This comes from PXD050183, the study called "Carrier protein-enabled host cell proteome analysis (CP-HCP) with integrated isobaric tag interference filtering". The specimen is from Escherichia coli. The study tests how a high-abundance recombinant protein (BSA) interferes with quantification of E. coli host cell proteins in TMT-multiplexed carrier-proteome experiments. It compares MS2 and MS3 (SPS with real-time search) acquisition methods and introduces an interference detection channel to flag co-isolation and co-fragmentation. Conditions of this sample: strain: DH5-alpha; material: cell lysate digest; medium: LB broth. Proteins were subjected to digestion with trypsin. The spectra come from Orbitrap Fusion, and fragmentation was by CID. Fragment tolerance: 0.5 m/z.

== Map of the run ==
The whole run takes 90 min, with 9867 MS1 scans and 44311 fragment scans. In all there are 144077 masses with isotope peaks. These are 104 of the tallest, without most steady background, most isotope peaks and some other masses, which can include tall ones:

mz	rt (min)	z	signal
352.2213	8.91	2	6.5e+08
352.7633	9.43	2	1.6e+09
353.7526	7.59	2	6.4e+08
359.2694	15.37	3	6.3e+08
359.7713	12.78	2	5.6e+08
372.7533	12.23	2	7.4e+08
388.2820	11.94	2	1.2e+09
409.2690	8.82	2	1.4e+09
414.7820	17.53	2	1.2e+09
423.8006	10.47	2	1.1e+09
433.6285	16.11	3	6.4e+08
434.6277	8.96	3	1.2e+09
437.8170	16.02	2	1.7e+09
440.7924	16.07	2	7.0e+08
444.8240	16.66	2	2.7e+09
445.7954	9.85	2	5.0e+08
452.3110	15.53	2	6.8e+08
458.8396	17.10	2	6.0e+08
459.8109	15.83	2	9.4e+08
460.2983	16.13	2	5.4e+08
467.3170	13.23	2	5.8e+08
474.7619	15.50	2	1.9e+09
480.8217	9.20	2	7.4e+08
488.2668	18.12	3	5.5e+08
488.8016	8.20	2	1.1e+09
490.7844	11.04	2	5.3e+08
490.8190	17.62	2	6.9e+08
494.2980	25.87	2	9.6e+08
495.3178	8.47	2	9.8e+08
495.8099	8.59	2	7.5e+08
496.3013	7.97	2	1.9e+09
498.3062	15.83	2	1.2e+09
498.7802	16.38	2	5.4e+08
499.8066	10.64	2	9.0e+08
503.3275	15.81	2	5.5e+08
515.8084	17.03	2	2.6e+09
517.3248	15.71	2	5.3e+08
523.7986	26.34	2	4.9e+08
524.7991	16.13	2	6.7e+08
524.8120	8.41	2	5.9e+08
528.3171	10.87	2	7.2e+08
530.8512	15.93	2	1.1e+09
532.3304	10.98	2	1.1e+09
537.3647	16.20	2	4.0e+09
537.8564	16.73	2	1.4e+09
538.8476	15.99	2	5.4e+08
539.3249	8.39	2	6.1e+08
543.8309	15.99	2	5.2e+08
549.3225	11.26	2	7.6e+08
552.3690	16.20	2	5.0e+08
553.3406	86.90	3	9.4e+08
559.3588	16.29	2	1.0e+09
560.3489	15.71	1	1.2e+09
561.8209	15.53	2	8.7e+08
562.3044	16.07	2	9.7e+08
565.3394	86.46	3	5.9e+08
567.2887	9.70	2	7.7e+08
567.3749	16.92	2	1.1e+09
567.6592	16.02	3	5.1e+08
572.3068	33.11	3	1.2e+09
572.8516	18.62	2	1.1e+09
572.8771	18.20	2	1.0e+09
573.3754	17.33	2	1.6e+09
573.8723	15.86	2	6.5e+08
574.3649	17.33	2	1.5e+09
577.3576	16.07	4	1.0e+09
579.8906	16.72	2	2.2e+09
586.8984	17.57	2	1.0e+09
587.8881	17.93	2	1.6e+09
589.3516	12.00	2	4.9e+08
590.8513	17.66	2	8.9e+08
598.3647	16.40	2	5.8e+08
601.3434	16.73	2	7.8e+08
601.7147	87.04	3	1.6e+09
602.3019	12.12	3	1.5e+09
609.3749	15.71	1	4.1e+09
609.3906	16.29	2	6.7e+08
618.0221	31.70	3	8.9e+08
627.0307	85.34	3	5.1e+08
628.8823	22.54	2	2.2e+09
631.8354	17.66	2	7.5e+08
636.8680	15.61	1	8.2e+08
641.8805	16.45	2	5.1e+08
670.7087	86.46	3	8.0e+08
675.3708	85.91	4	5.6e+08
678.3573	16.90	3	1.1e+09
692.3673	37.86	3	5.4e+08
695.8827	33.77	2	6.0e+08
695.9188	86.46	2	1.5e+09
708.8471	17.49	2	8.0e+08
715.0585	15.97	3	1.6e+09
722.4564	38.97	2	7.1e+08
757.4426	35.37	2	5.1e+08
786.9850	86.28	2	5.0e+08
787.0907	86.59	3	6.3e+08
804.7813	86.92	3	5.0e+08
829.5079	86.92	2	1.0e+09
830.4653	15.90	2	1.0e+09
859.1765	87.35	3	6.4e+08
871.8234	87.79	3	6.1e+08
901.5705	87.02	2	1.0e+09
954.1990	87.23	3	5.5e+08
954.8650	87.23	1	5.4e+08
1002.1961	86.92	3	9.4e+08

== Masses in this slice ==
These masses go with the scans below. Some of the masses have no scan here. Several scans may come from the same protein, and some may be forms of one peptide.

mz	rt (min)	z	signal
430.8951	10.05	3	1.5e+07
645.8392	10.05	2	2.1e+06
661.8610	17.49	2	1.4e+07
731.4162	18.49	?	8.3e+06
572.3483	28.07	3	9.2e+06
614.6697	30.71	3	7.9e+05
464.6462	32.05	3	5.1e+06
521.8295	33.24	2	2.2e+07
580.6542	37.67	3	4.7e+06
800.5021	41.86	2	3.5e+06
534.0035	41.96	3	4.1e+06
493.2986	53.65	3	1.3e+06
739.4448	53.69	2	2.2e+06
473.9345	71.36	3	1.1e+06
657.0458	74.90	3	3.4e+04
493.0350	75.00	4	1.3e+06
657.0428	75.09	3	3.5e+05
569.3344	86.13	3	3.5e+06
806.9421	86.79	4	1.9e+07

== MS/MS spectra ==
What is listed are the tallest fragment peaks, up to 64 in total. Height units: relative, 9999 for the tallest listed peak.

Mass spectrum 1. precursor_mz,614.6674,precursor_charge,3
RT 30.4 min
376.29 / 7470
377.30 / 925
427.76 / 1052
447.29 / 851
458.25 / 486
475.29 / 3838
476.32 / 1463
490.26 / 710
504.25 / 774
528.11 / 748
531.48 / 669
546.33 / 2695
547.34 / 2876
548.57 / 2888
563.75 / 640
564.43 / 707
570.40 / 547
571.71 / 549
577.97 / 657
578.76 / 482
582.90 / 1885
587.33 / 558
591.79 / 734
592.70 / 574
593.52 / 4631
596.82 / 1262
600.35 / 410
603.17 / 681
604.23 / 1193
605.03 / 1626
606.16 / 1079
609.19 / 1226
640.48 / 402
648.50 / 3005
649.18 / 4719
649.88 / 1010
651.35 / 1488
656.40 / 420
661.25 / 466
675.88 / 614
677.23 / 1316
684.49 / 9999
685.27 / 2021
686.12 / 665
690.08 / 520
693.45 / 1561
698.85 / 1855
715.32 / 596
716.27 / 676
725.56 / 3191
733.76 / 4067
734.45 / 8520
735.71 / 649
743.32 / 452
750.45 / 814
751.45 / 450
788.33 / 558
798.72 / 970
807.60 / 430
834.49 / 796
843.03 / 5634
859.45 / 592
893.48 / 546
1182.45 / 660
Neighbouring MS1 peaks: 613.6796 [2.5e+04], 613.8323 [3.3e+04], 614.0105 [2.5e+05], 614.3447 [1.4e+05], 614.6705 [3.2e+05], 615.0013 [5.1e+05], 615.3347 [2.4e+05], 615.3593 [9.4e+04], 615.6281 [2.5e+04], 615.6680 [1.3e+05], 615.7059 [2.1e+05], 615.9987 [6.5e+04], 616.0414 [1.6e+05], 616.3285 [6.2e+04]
Putative IDs:
#1 (+229.16)-FQDGTDFNAAAVK(+229.16) | 0.99
Protein: Glutathione-binding protein GsiB (gsiB, Q8X6V9)
Peak assignments: 376.29: y1 | 447.29: b6(2+) | 458.25: y2-NH3 | 475.29: y2 | 476.32: y2 M+1 | 546.33: y3 | 577.97: b8(2+) | 600.35: y4-NH3 | 604.23: b9-H2O(2+) | 649.18: b10(2+) | 677.23: b4 | 684.49: b11(2+) | 733.76: b12(2+) or y12(2+) | 750.45: a5 | 893.48: b6

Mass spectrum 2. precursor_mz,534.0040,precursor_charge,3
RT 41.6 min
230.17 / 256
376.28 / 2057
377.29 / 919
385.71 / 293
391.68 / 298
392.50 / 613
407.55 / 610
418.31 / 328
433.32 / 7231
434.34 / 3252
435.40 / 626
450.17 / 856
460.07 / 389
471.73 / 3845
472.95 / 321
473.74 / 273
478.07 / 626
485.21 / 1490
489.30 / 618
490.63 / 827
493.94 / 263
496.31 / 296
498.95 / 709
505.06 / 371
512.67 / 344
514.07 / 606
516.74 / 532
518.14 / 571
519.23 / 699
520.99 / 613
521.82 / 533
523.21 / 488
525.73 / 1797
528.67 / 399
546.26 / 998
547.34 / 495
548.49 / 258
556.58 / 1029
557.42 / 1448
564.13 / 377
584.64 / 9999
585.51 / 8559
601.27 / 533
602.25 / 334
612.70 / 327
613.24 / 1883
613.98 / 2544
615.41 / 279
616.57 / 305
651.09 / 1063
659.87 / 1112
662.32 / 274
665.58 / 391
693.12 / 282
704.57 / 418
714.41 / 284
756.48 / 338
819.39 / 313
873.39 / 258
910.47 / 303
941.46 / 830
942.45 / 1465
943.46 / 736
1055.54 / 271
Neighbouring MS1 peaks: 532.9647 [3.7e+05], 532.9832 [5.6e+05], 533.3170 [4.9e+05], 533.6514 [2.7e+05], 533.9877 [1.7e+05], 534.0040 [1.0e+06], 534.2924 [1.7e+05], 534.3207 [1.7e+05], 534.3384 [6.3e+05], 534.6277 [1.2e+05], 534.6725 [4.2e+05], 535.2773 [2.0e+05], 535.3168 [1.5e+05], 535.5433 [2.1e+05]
Putative IDs:
#1 (+229.16)-QLNQVEILGK(+229.16) | 0.95
Protein: Adenylosuccinate lyase (purB, P0AB89)
Peak assignments: 376.28: y1 | 433.32: y2 | 471.73: b6(2+) | 546.26: y3 | 556.58: y8-H2O(2+) | 557.42: a3 | 584.64: b8(2+) | 613.24: b9(2+) or y9-H2O(2+) | 941.46: b6

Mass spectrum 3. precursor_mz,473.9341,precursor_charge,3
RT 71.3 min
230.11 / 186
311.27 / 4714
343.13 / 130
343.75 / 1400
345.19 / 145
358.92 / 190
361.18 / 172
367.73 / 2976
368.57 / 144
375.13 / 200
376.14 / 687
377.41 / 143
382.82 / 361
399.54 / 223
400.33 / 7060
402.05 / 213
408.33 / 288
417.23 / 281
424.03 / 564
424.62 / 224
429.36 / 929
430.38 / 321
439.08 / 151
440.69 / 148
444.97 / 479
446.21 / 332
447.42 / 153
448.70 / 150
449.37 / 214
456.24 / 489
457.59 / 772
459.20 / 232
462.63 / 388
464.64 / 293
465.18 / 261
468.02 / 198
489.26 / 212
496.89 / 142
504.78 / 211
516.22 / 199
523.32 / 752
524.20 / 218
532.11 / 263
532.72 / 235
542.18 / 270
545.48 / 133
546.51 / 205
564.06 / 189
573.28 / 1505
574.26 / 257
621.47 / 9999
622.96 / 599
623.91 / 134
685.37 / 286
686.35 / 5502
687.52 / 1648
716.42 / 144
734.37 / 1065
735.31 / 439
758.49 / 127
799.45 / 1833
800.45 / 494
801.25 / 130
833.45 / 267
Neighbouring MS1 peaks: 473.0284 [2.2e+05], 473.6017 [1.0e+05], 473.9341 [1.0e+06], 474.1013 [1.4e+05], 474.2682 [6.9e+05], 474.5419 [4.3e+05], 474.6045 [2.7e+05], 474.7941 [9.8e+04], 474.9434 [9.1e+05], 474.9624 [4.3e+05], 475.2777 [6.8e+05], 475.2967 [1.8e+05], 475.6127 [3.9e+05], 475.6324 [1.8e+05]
Putative IDs:
#1 (+229.16)-DEVILPYWR | 0.99
Protein: Adenylosuccinate lyase (purB, P0AB89)
Peak assignments: 311.27: y4(2+) | 343.75: b4(2+) | 367.73: y5(2+) | 400.33: b5(2+) | 456.24: b2-H2O | 573.28: b3 | 574.26: b3 M+1 | 621.47: y4 | 686.35: b4 | 687.52: b4 M+1 | 734.37: y5 | 735.31: y5 M+1 | 799.45: b5 | 800.45: b5 M+1

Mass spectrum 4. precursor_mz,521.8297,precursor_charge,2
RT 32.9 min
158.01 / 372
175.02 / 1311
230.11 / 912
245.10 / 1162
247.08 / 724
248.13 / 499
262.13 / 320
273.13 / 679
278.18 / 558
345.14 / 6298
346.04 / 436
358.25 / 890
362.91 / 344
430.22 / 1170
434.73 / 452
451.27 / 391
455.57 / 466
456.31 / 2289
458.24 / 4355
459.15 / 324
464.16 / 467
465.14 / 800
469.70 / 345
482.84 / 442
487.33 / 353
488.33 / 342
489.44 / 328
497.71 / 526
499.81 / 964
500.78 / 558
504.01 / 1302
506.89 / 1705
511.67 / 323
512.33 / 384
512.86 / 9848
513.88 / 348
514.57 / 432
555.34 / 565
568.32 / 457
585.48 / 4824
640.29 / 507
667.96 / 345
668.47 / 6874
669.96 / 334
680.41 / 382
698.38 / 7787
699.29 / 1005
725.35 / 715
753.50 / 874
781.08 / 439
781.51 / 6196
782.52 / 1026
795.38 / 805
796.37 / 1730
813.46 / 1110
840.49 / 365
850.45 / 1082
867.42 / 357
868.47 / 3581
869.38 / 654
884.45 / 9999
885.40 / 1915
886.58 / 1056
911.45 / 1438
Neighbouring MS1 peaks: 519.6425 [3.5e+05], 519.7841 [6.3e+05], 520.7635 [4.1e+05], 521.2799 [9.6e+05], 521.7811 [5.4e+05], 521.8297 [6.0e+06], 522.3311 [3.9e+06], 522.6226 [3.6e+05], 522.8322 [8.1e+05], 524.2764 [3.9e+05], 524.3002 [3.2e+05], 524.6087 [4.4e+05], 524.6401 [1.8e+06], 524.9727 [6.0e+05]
Putative IDs:
#1 (+229.16)-DIPLLSR | 0.99
Protein: Adenylosuccinate lyase (purB, P0AB89)
Peak assignments: 158.01: y1-NH3 | 175.02: y1 | 245.10: y2-NH3 or y4(2+) | 262.13: y2 | 345.14: b1 | 358.25: y3-NH3 | 430.22: a2 | 458.24: b2 | 459.15: b2 M+1 | 512.86: parent-H2O(2+) | 555.34: b3 | 568.32: y5-NH3 | 585.48: y5 | 668.47: b4 | 680.41: y6-H2O | 698.38: y6 | 699.29: y6 M+1 | 753.50: a5 | 781.51: b5 | 782.52: b5 M+1 | 840.49: a6 | 850.45: b6-H2O | 868.47: b6 | 869.38: b6 M+1

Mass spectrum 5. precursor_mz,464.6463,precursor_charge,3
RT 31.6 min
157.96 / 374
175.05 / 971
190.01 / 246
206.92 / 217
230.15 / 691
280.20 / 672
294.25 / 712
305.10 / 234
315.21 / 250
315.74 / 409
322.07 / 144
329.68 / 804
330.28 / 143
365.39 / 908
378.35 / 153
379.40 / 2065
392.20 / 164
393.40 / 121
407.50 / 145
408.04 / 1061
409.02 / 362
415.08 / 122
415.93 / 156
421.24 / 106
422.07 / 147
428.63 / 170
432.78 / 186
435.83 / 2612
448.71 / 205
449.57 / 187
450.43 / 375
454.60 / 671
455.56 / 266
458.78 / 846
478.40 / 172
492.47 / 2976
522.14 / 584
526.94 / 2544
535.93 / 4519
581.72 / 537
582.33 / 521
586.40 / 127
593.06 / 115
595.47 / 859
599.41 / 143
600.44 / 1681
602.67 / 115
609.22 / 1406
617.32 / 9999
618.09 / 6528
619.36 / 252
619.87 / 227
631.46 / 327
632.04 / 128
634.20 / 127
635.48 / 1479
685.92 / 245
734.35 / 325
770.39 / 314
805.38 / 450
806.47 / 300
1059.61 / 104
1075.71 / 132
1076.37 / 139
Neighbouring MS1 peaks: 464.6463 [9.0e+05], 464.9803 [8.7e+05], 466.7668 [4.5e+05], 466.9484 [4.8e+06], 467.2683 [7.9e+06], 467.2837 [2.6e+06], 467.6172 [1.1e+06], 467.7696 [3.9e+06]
Putative IDs:
#1 (+229.16)-K(+229.16)AVLLSFR | 0.99
Protein: 2,3,4,5-tetrahydropyridine-2,6-dicarboxylate N-succinyltransferase (dapD, P0A9D8)
Peak assignments: 157.96: y1-NH3 | 175.05: y1 | 294.25: b1(2+) | 305.10: y2-NH3 | 329.68: b2(2+) | 379.40: b3(2+) | 435.83: b4(2+) | 458.78: parent-H2O(3+) | 492.47: b5(2+) | 522.14: y4 | 526.94: b6-H2O(2+) | 535.93: b6(2+) | 600.44: b7-H2O(2+) | 609.22: b7(2+) | 635.48: y5 | 734.35: y6 | 805.38: y7 | 806.47: y7 M+1

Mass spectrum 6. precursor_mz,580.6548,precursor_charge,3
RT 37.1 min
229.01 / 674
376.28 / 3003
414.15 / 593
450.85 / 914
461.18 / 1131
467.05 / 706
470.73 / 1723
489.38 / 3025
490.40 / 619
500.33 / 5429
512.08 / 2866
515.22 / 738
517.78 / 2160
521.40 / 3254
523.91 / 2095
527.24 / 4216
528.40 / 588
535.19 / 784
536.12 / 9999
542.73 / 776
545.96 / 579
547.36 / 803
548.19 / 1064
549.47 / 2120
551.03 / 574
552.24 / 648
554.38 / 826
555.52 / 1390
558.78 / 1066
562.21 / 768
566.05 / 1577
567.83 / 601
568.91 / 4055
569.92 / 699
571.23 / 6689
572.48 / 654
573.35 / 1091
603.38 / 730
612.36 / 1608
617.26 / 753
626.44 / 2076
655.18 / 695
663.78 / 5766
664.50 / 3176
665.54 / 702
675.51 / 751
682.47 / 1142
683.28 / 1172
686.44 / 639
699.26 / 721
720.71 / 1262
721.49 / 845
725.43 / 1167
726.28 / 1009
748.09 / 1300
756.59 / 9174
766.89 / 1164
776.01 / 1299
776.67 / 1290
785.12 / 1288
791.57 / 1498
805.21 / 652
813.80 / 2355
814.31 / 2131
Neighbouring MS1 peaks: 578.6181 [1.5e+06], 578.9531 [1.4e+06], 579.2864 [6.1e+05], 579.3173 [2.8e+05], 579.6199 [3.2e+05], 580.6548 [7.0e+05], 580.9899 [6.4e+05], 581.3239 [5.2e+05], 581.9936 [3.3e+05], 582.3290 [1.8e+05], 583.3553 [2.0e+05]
Putative IDs:
#1 IDGQWVTHQWLK(+229.16) | 0.99
Protein: 2,3,4,5-tetrahydropyridine-2,6-dicarboxylate N-succinyltransferase (dapD, P0A9D8)
Peak assignments: 229.01: b2 | 376.28: y1 | 414.15: b4 | 470.73: y5(2+) | 489.38: y2 | 490.40: y2 M+1 | 521.40: y6(2+) | 571.23: y7(2+) | 626.44: b10(2+) | 663.78: y8(2+) | 675.51: y3 | 683.28: b11(2+) | 699.26: b6 | 756.59: y10(2+) | 813.80: y11(2+)

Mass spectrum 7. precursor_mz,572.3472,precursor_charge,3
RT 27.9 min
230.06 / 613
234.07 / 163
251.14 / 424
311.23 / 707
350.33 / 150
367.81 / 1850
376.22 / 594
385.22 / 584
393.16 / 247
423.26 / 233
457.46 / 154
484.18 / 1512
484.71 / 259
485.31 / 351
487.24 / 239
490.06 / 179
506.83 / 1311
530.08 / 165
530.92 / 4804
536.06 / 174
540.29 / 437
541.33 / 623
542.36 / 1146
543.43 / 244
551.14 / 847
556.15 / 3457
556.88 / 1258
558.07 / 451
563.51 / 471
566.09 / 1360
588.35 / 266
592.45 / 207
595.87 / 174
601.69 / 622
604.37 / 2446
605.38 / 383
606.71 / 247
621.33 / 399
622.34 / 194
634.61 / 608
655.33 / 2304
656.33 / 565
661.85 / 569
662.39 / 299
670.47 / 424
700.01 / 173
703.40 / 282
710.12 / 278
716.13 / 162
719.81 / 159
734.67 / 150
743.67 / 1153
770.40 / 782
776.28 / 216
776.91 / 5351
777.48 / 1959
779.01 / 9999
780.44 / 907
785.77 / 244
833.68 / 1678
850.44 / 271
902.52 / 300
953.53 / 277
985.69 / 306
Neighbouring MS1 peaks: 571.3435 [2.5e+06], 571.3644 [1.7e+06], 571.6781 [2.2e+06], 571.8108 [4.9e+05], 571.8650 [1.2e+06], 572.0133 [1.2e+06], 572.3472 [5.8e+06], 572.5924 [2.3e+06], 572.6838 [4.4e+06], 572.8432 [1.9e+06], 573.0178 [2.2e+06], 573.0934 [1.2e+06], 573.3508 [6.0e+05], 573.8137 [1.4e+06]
Putative IDs:
#1 (+229.16)-YFDK(+229.16)VPMK(+229.16) | 0.99
Protein: 2,3,4,5-tetrahydropyridine-2,6-dicarboxylate N-succinyltransferase (dapD, P0A9D8)
Peak assignments: 376.22: y1 | 393.16: b1 | 506.83: b4(2+) | 530.92: y5(2+) | 540.29: b2 | 556.15: b5(2+) | 588.35: y6(2+) | 604.37: y3 | 605.38: y3 M+1 | 655.33: b3 | 656.33: b3 M+1 | 670.47: b7(2+) | 703.40: y4

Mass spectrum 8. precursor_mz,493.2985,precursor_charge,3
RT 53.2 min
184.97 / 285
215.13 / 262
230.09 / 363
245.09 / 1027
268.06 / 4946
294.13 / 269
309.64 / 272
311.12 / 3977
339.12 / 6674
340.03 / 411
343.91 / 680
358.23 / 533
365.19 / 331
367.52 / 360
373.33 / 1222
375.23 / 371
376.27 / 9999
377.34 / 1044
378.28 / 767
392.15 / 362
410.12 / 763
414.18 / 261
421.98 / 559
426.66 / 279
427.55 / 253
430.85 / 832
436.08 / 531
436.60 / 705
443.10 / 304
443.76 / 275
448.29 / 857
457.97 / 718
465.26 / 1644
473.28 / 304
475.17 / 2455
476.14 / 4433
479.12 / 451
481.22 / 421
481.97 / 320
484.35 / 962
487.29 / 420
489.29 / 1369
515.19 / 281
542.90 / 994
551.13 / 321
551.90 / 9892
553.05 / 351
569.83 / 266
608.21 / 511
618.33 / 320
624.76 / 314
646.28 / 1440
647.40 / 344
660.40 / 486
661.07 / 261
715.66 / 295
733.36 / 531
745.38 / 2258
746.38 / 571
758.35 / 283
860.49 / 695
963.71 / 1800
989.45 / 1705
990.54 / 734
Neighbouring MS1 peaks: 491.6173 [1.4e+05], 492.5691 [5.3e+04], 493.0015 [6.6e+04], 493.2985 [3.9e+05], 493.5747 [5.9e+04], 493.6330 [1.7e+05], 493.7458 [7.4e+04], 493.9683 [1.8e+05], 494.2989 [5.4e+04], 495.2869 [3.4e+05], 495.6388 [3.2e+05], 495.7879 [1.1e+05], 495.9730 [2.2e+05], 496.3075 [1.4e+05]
Putative IDs:
#1 (+229.16)-AITMVDELK(+229.16) | 0.99
Protein: Adenylosuccinate lyase (purB, P0AB89)
Peak assignments: 245.09: y2(2+) | 373.33: b5(2+) | 376.27: y1 | 377.34: y1 M+1 | 414.18: b2 | 430.85: b6(2+) | 489.29: y2 | 515.19: b3 | 542.90: b8-H2O(2+) | 551.90: b8(2+) | 618.33: y3 | 646.28: b4 | 647.40: b4 M+1 | 733.36: y4 | 745.38: b5 | 746.38: b5 M+1 | 860.49: b6 | 989.45: b7 | 990.54: b7 M+1

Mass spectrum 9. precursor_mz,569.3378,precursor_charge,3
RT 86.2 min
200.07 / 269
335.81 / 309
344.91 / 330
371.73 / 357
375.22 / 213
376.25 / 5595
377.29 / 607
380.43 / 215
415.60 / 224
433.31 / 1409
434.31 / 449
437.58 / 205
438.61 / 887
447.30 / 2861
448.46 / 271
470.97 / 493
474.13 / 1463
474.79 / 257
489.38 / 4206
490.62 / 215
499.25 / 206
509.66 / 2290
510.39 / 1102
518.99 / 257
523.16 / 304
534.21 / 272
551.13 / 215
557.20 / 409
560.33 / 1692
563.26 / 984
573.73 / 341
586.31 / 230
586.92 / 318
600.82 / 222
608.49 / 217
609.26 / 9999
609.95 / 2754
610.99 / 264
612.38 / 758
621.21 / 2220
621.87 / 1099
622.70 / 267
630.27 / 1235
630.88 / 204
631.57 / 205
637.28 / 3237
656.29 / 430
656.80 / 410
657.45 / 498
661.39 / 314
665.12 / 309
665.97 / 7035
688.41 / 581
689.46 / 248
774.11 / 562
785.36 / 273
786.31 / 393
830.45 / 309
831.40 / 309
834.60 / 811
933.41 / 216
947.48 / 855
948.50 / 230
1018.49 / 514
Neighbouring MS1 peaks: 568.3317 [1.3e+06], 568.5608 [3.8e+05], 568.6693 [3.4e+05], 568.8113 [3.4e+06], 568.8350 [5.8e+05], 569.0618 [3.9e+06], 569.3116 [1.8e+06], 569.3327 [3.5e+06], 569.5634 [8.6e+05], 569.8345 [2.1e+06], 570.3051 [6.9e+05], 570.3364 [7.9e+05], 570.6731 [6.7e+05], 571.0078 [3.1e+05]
Putative IDs:
#1 (+229.16)-QVDDFLAQALK(+229.16) | 0.99
Protein: Glutathione-binding protein GsiB (gsiB, Q8X6V9)
Peak assignments: 376.25: y1 | 377.29: y1 M+1 | 474.13: b6(2+) | 489.38: y2 | 509.66: b7(2+) | 510.39: y7(2+) | 560.33: y3 | 563.26: parent-H2O(3+) | 609.26: b9(2+) | 665.97: b10(2+) | 688.41: y4 | 689.46: y4 M+1 | 947.48: b6 | 948.50: b6 M+1 | 1018.49: b7

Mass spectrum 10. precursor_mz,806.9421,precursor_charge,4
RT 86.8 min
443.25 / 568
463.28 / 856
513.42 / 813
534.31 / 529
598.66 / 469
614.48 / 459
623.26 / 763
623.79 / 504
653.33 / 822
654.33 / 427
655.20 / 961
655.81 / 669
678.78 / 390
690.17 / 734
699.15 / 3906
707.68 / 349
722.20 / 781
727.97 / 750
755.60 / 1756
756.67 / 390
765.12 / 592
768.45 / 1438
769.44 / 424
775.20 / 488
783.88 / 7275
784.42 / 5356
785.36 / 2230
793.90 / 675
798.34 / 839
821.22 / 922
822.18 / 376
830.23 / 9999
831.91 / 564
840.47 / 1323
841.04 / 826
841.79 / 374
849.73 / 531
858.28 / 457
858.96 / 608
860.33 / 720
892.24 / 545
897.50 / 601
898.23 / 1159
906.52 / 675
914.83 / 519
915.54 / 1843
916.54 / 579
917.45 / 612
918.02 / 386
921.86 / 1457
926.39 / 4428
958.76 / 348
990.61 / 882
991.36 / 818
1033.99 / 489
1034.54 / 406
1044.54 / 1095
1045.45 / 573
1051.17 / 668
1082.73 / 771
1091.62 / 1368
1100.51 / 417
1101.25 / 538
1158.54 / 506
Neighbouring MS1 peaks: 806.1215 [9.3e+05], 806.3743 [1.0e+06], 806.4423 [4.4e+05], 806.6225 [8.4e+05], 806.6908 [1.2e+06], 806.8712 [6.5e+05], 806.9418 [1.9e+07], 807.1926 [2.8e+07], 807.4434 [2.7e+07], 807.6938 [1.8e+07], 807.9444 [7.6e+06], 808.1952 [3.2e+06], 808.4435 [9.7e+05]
Putative IDs:
#1 (+229.16)-VNPIDFENSEGNLGLSNAVLQHLASK(+229.16) | 0.99
Protein: Adenylosuccinate lyase (purB, P0AB89)
Peak assignments: 443.25: b2 | 463.28: y2 | 513.42: y7(2+) | 534.31: y3 | 653.33: b4 | 654.33: b4 M+1 | 699.15: y11(2+) | 755.60: y12(2+) | 768.45: b5 | 769.44: b5 M+1 | 783.88: y13(2+) | 784.42: y5 | 785.36: y5 M+1 | 830.23: b13(2+) | 840.47: y14(2+) | 915.54: b6 | 916.54: b6 M+1 | 926.39: y16(2+) | 990.61: y17(2+) | 1044.54: b7 | 1045.45: b7 M+1 | 1100.51: b19(2+) | 1158.54: b8

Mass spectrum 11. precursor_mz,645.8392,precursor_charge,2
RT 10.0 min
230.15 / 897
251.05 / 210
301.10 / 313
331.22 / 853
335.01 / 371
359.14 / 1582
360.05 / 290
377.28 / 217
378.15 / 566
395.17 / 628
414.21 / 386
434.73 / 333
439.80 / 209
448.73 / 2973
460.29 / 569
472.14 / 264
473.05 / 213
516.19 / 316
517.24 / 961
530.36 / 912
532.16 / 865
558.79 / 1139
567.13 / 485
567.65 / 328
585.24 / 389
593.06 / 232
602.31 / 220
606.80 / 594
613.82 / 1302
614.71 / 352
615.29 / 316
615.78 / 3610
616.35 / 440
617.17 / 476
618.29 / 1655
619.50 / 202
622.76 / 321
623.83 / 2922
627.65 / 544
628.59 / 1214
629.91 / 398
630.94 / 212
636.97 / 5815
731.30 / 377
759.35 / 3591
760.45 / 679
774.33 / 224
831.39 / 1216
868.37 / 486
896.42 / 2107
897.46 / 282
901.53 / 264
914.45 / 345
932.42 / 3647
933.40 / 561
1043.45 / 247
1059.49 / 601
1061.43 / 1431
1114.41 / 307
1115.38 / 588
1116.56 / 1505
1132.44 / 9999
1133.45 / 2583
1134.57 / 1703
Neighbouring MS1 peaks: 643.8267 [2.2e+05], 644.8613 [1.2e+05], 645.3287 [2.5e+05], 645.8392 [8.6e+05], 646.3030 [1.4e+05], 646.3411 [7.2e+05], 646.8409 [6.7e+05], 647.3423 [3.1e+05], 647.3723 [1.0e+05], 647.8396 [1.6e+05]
Putative IDs:
#1 (+229.16)-ETGEIHYGR | 0.99
Protein: 2,3,4,5-tetrahydropyridine-2,6-dicarboxylate N-succinyltransferase (dapD, P0A9D8)
Peak assignments: 331.22: a1 | 359.14: b1 | 360.05: b1 M+1 | 378.15: y3-NH3 | 395.17: y3 | 448.73: b6(2+) | 460.29: b2 | 517.24: b3 | 530.36: b7(2+) | 532.16: y4 | 558.79: b8(2+) | 618.29: a4 | 636.97: parent-H2O(2+) | 759.35: b5 | 760.45: b5 M+1 | 774.33: y6 | 831.39: y7 | 896.42: b6 | 897.46: b6 M+1 | 914.45: y8-H2O | 932.42: y8 | 933.40: y8 M+1 | 1059.49: b7 | 1116.56: b8

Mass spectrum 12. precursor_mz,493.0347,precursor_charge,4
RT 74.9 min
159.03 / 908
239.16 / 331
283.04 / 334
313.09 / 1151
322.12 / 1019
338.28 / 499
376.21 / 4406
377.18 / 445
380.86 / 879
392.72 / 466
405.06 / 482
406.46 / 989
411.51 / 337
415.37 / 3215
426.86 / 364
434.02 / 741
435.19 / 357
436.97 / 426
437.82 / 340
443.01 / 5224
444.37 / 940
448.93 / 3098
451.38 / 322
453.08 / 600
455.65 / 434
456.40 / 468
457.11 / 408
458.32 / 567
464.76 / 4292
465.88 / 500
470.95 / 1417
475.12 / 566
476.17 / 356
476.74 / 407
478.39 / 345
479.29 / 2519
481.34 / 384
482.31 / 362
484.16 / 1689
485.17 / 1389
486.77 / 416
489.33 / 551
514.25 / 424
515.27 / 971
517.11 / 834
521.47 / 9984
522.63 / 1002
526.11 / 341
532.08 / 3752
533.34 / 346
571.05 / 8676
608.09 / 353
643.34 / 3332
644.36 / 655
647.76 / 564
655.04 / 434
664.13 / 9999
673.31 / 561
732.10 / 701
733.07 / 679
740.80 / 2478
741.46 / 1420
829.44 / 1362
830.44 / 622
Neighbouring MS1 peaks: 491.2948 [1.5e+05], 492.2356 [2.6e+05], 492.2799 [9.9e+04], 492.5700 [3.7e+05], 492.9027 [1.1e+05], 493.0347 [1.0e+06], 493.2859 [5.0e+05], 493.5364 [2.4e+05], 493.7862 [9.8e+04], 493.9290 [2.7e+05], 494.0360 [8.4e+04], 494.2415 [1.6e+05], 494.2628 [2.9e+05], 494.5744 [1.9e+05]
Against scan 6, this peptide measures about 229.17 Da heavier. Shared peaks include that scan's y1, y2, y5(2+), y6(2+), y7(2+) and y8(2+). Shifted by that mass, divided by the ion's charge: that scan's b2 to 458.32, b4 to 643.34, b10(2+) to 740.80.
Putative IDs:
#1 (+229.16)-IDGQWVTHQWLK(+229.16) | 0.99
Protein: 2,3,4,5-tetrahydropyridine-2,6-dicarboxylate N-succinyltransferase (dapD, P0A9D8)
Peak assignments: 159.03: imm. W | 322.12: b4(2+) | 376.21: y1 | 377.18: y1 M+1 | 415.37: b5(2+) | 443.01: y8(3+) | 458.32: b2 | 464.76: b6(2+) | 470.95: y5(2+) | 489.33: y2 | 515.27: b3 or b7(2+) | 521.47: y6(2+) | 571.05: y7(2+) | 643.34: b4 | 644.36: b4 M+1 | 664.13: y8(2+) | 740.80: b10(2+) | 829.44: b5 | 830.44: b5 M+1

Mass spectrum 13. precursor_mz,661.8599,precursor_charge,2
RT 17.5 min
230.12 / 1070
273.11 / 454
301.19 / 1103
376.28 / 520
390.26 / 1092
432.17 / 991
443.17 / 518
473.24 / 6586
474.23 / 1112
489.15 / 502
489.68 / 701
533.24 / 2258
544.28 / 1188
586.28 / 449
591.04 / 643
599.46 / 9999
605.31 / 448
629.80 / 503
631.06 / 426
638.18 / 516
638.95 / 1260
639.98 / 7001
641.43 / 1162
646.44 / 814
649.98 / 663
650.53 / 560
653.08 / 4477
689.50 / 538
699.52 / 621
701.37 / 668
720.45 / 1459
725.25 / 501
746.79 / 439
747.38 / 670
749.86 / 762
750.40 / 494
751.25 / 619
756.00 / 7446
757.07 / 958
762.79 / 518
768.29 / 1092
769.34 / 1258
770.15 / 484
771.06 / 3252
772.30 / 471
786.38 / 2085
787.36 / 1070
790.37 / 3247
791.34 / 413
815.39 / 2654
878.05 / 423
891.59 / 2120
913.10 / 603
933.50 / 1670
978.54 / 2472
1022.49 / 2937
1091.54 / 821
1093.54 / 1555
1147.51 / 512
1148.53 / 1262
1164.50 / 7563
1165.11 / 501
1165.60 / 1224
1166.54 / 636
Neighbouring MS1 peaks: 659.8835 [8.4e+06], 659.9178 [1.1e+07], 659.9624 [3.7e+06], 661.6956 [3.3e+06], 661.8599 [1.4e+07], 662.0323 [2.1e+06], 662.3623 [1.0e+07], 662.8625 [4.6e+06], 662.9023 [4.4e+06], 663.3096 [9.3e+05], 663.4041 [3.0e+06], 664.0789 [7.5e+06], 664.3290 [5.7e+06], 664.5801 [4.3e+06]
Putative IDs:
#1 (+229.16)-AMTPANYIGR | 0.99
Protein: Adenylosuccinate lyase (purB, P0AB89)
Peak assignments: 273.11: a1 | 301.19: b1 | 432.17: b2 | 533.24: b3 | 605.31: y5-NH3 | 653.08: parent-H2O(2+) | 701.37: b5 | 790.37: y7 | 791.34: y7 M+1 | 815.39: b6 | 891.59: y8 | 978.54: b7 | 1022.49: y9 | 1091.54: b8 | 1148.53: b9

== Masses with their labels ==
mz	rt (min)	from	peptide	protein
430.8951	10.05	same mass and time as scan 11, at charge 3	(+229.16)-ETGEIHYGR	dapD
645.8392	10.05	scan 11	(+229.16)-ETGEIHYGR	dapD
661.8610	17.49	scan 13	(+229.16)-AMTPANYIGR	purB
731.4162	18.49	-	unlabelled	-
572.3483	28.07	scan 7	(+229.16)-YFDK(+229.16)VPMK(+229.16)	dapD
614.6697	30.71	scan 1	(+229.16)-FQDGTDFNAAAVK(+229.16)	gsiB
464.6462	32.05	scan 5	(+229.16)-K(+229.16)AVLLSFR	dapD
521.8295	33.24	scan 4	(+229.16)-DIPLLSR	purB
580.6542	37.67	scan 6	IDGQWVTHQWLK(+229.16)	dapD
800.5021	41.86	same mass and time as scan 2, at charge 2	(+229.16)-QLNQVEILGK(+229.16)	purB
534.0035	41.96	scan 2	(+229.16)-QLNQVEILGK(+229.16)	purB
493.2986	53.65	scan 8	(+229.16)-AITMVDELK(+229.16)	purB
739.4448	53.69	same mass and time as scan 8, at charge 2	(+229.16)-AITMVDELK(+229.16)	purB
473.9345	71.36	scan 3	(+229.16)-DEVILPYWR	purB
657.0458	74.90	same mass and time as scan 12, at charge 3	(+229.16)-IDGQWVTHQWLK(+229.16)	dapD
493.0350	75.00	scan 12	(+229.16)-IDGQWVTHQWLK(+229.16)	dapD
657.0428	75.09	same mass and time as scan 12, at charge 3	(+229.16)-IDGQWVTHQWLK(+229.16)	dapD
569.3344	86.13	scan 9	(+229.16)-QVDDFLAQALK(+229.16)	gsiB
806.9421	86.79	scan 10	(+229.16)-VNPIDFENSEGNLGLSNAVLQHLASK(+229.16)	purB

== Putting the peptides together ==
- Scans 1 and 9: 2 peptides of Glutathione-binding protein GsiB (gsiB, Q8X6V9). These scans cover residues 98-110 and 443-453 of its 512 residues.
- Scans 2, 3, 4, 8, 10 and 13: 6 peptides of Adenylosuccinate lyase (purB, P0AB89). These scans cover residues 140-148, 163-169, 197-206, 302-327 and 438-456 of its 456 residues.
- Scans 5, 6, 7, 11 and 12: 4 peptides of 2,3,4,5-tetrahydropyridine-2,6-dicarboxylate N-succinyltransferase (dapD, P0A9D8). These scans cover residues 49-68, 82-89 and 218-226 of its 274 residues.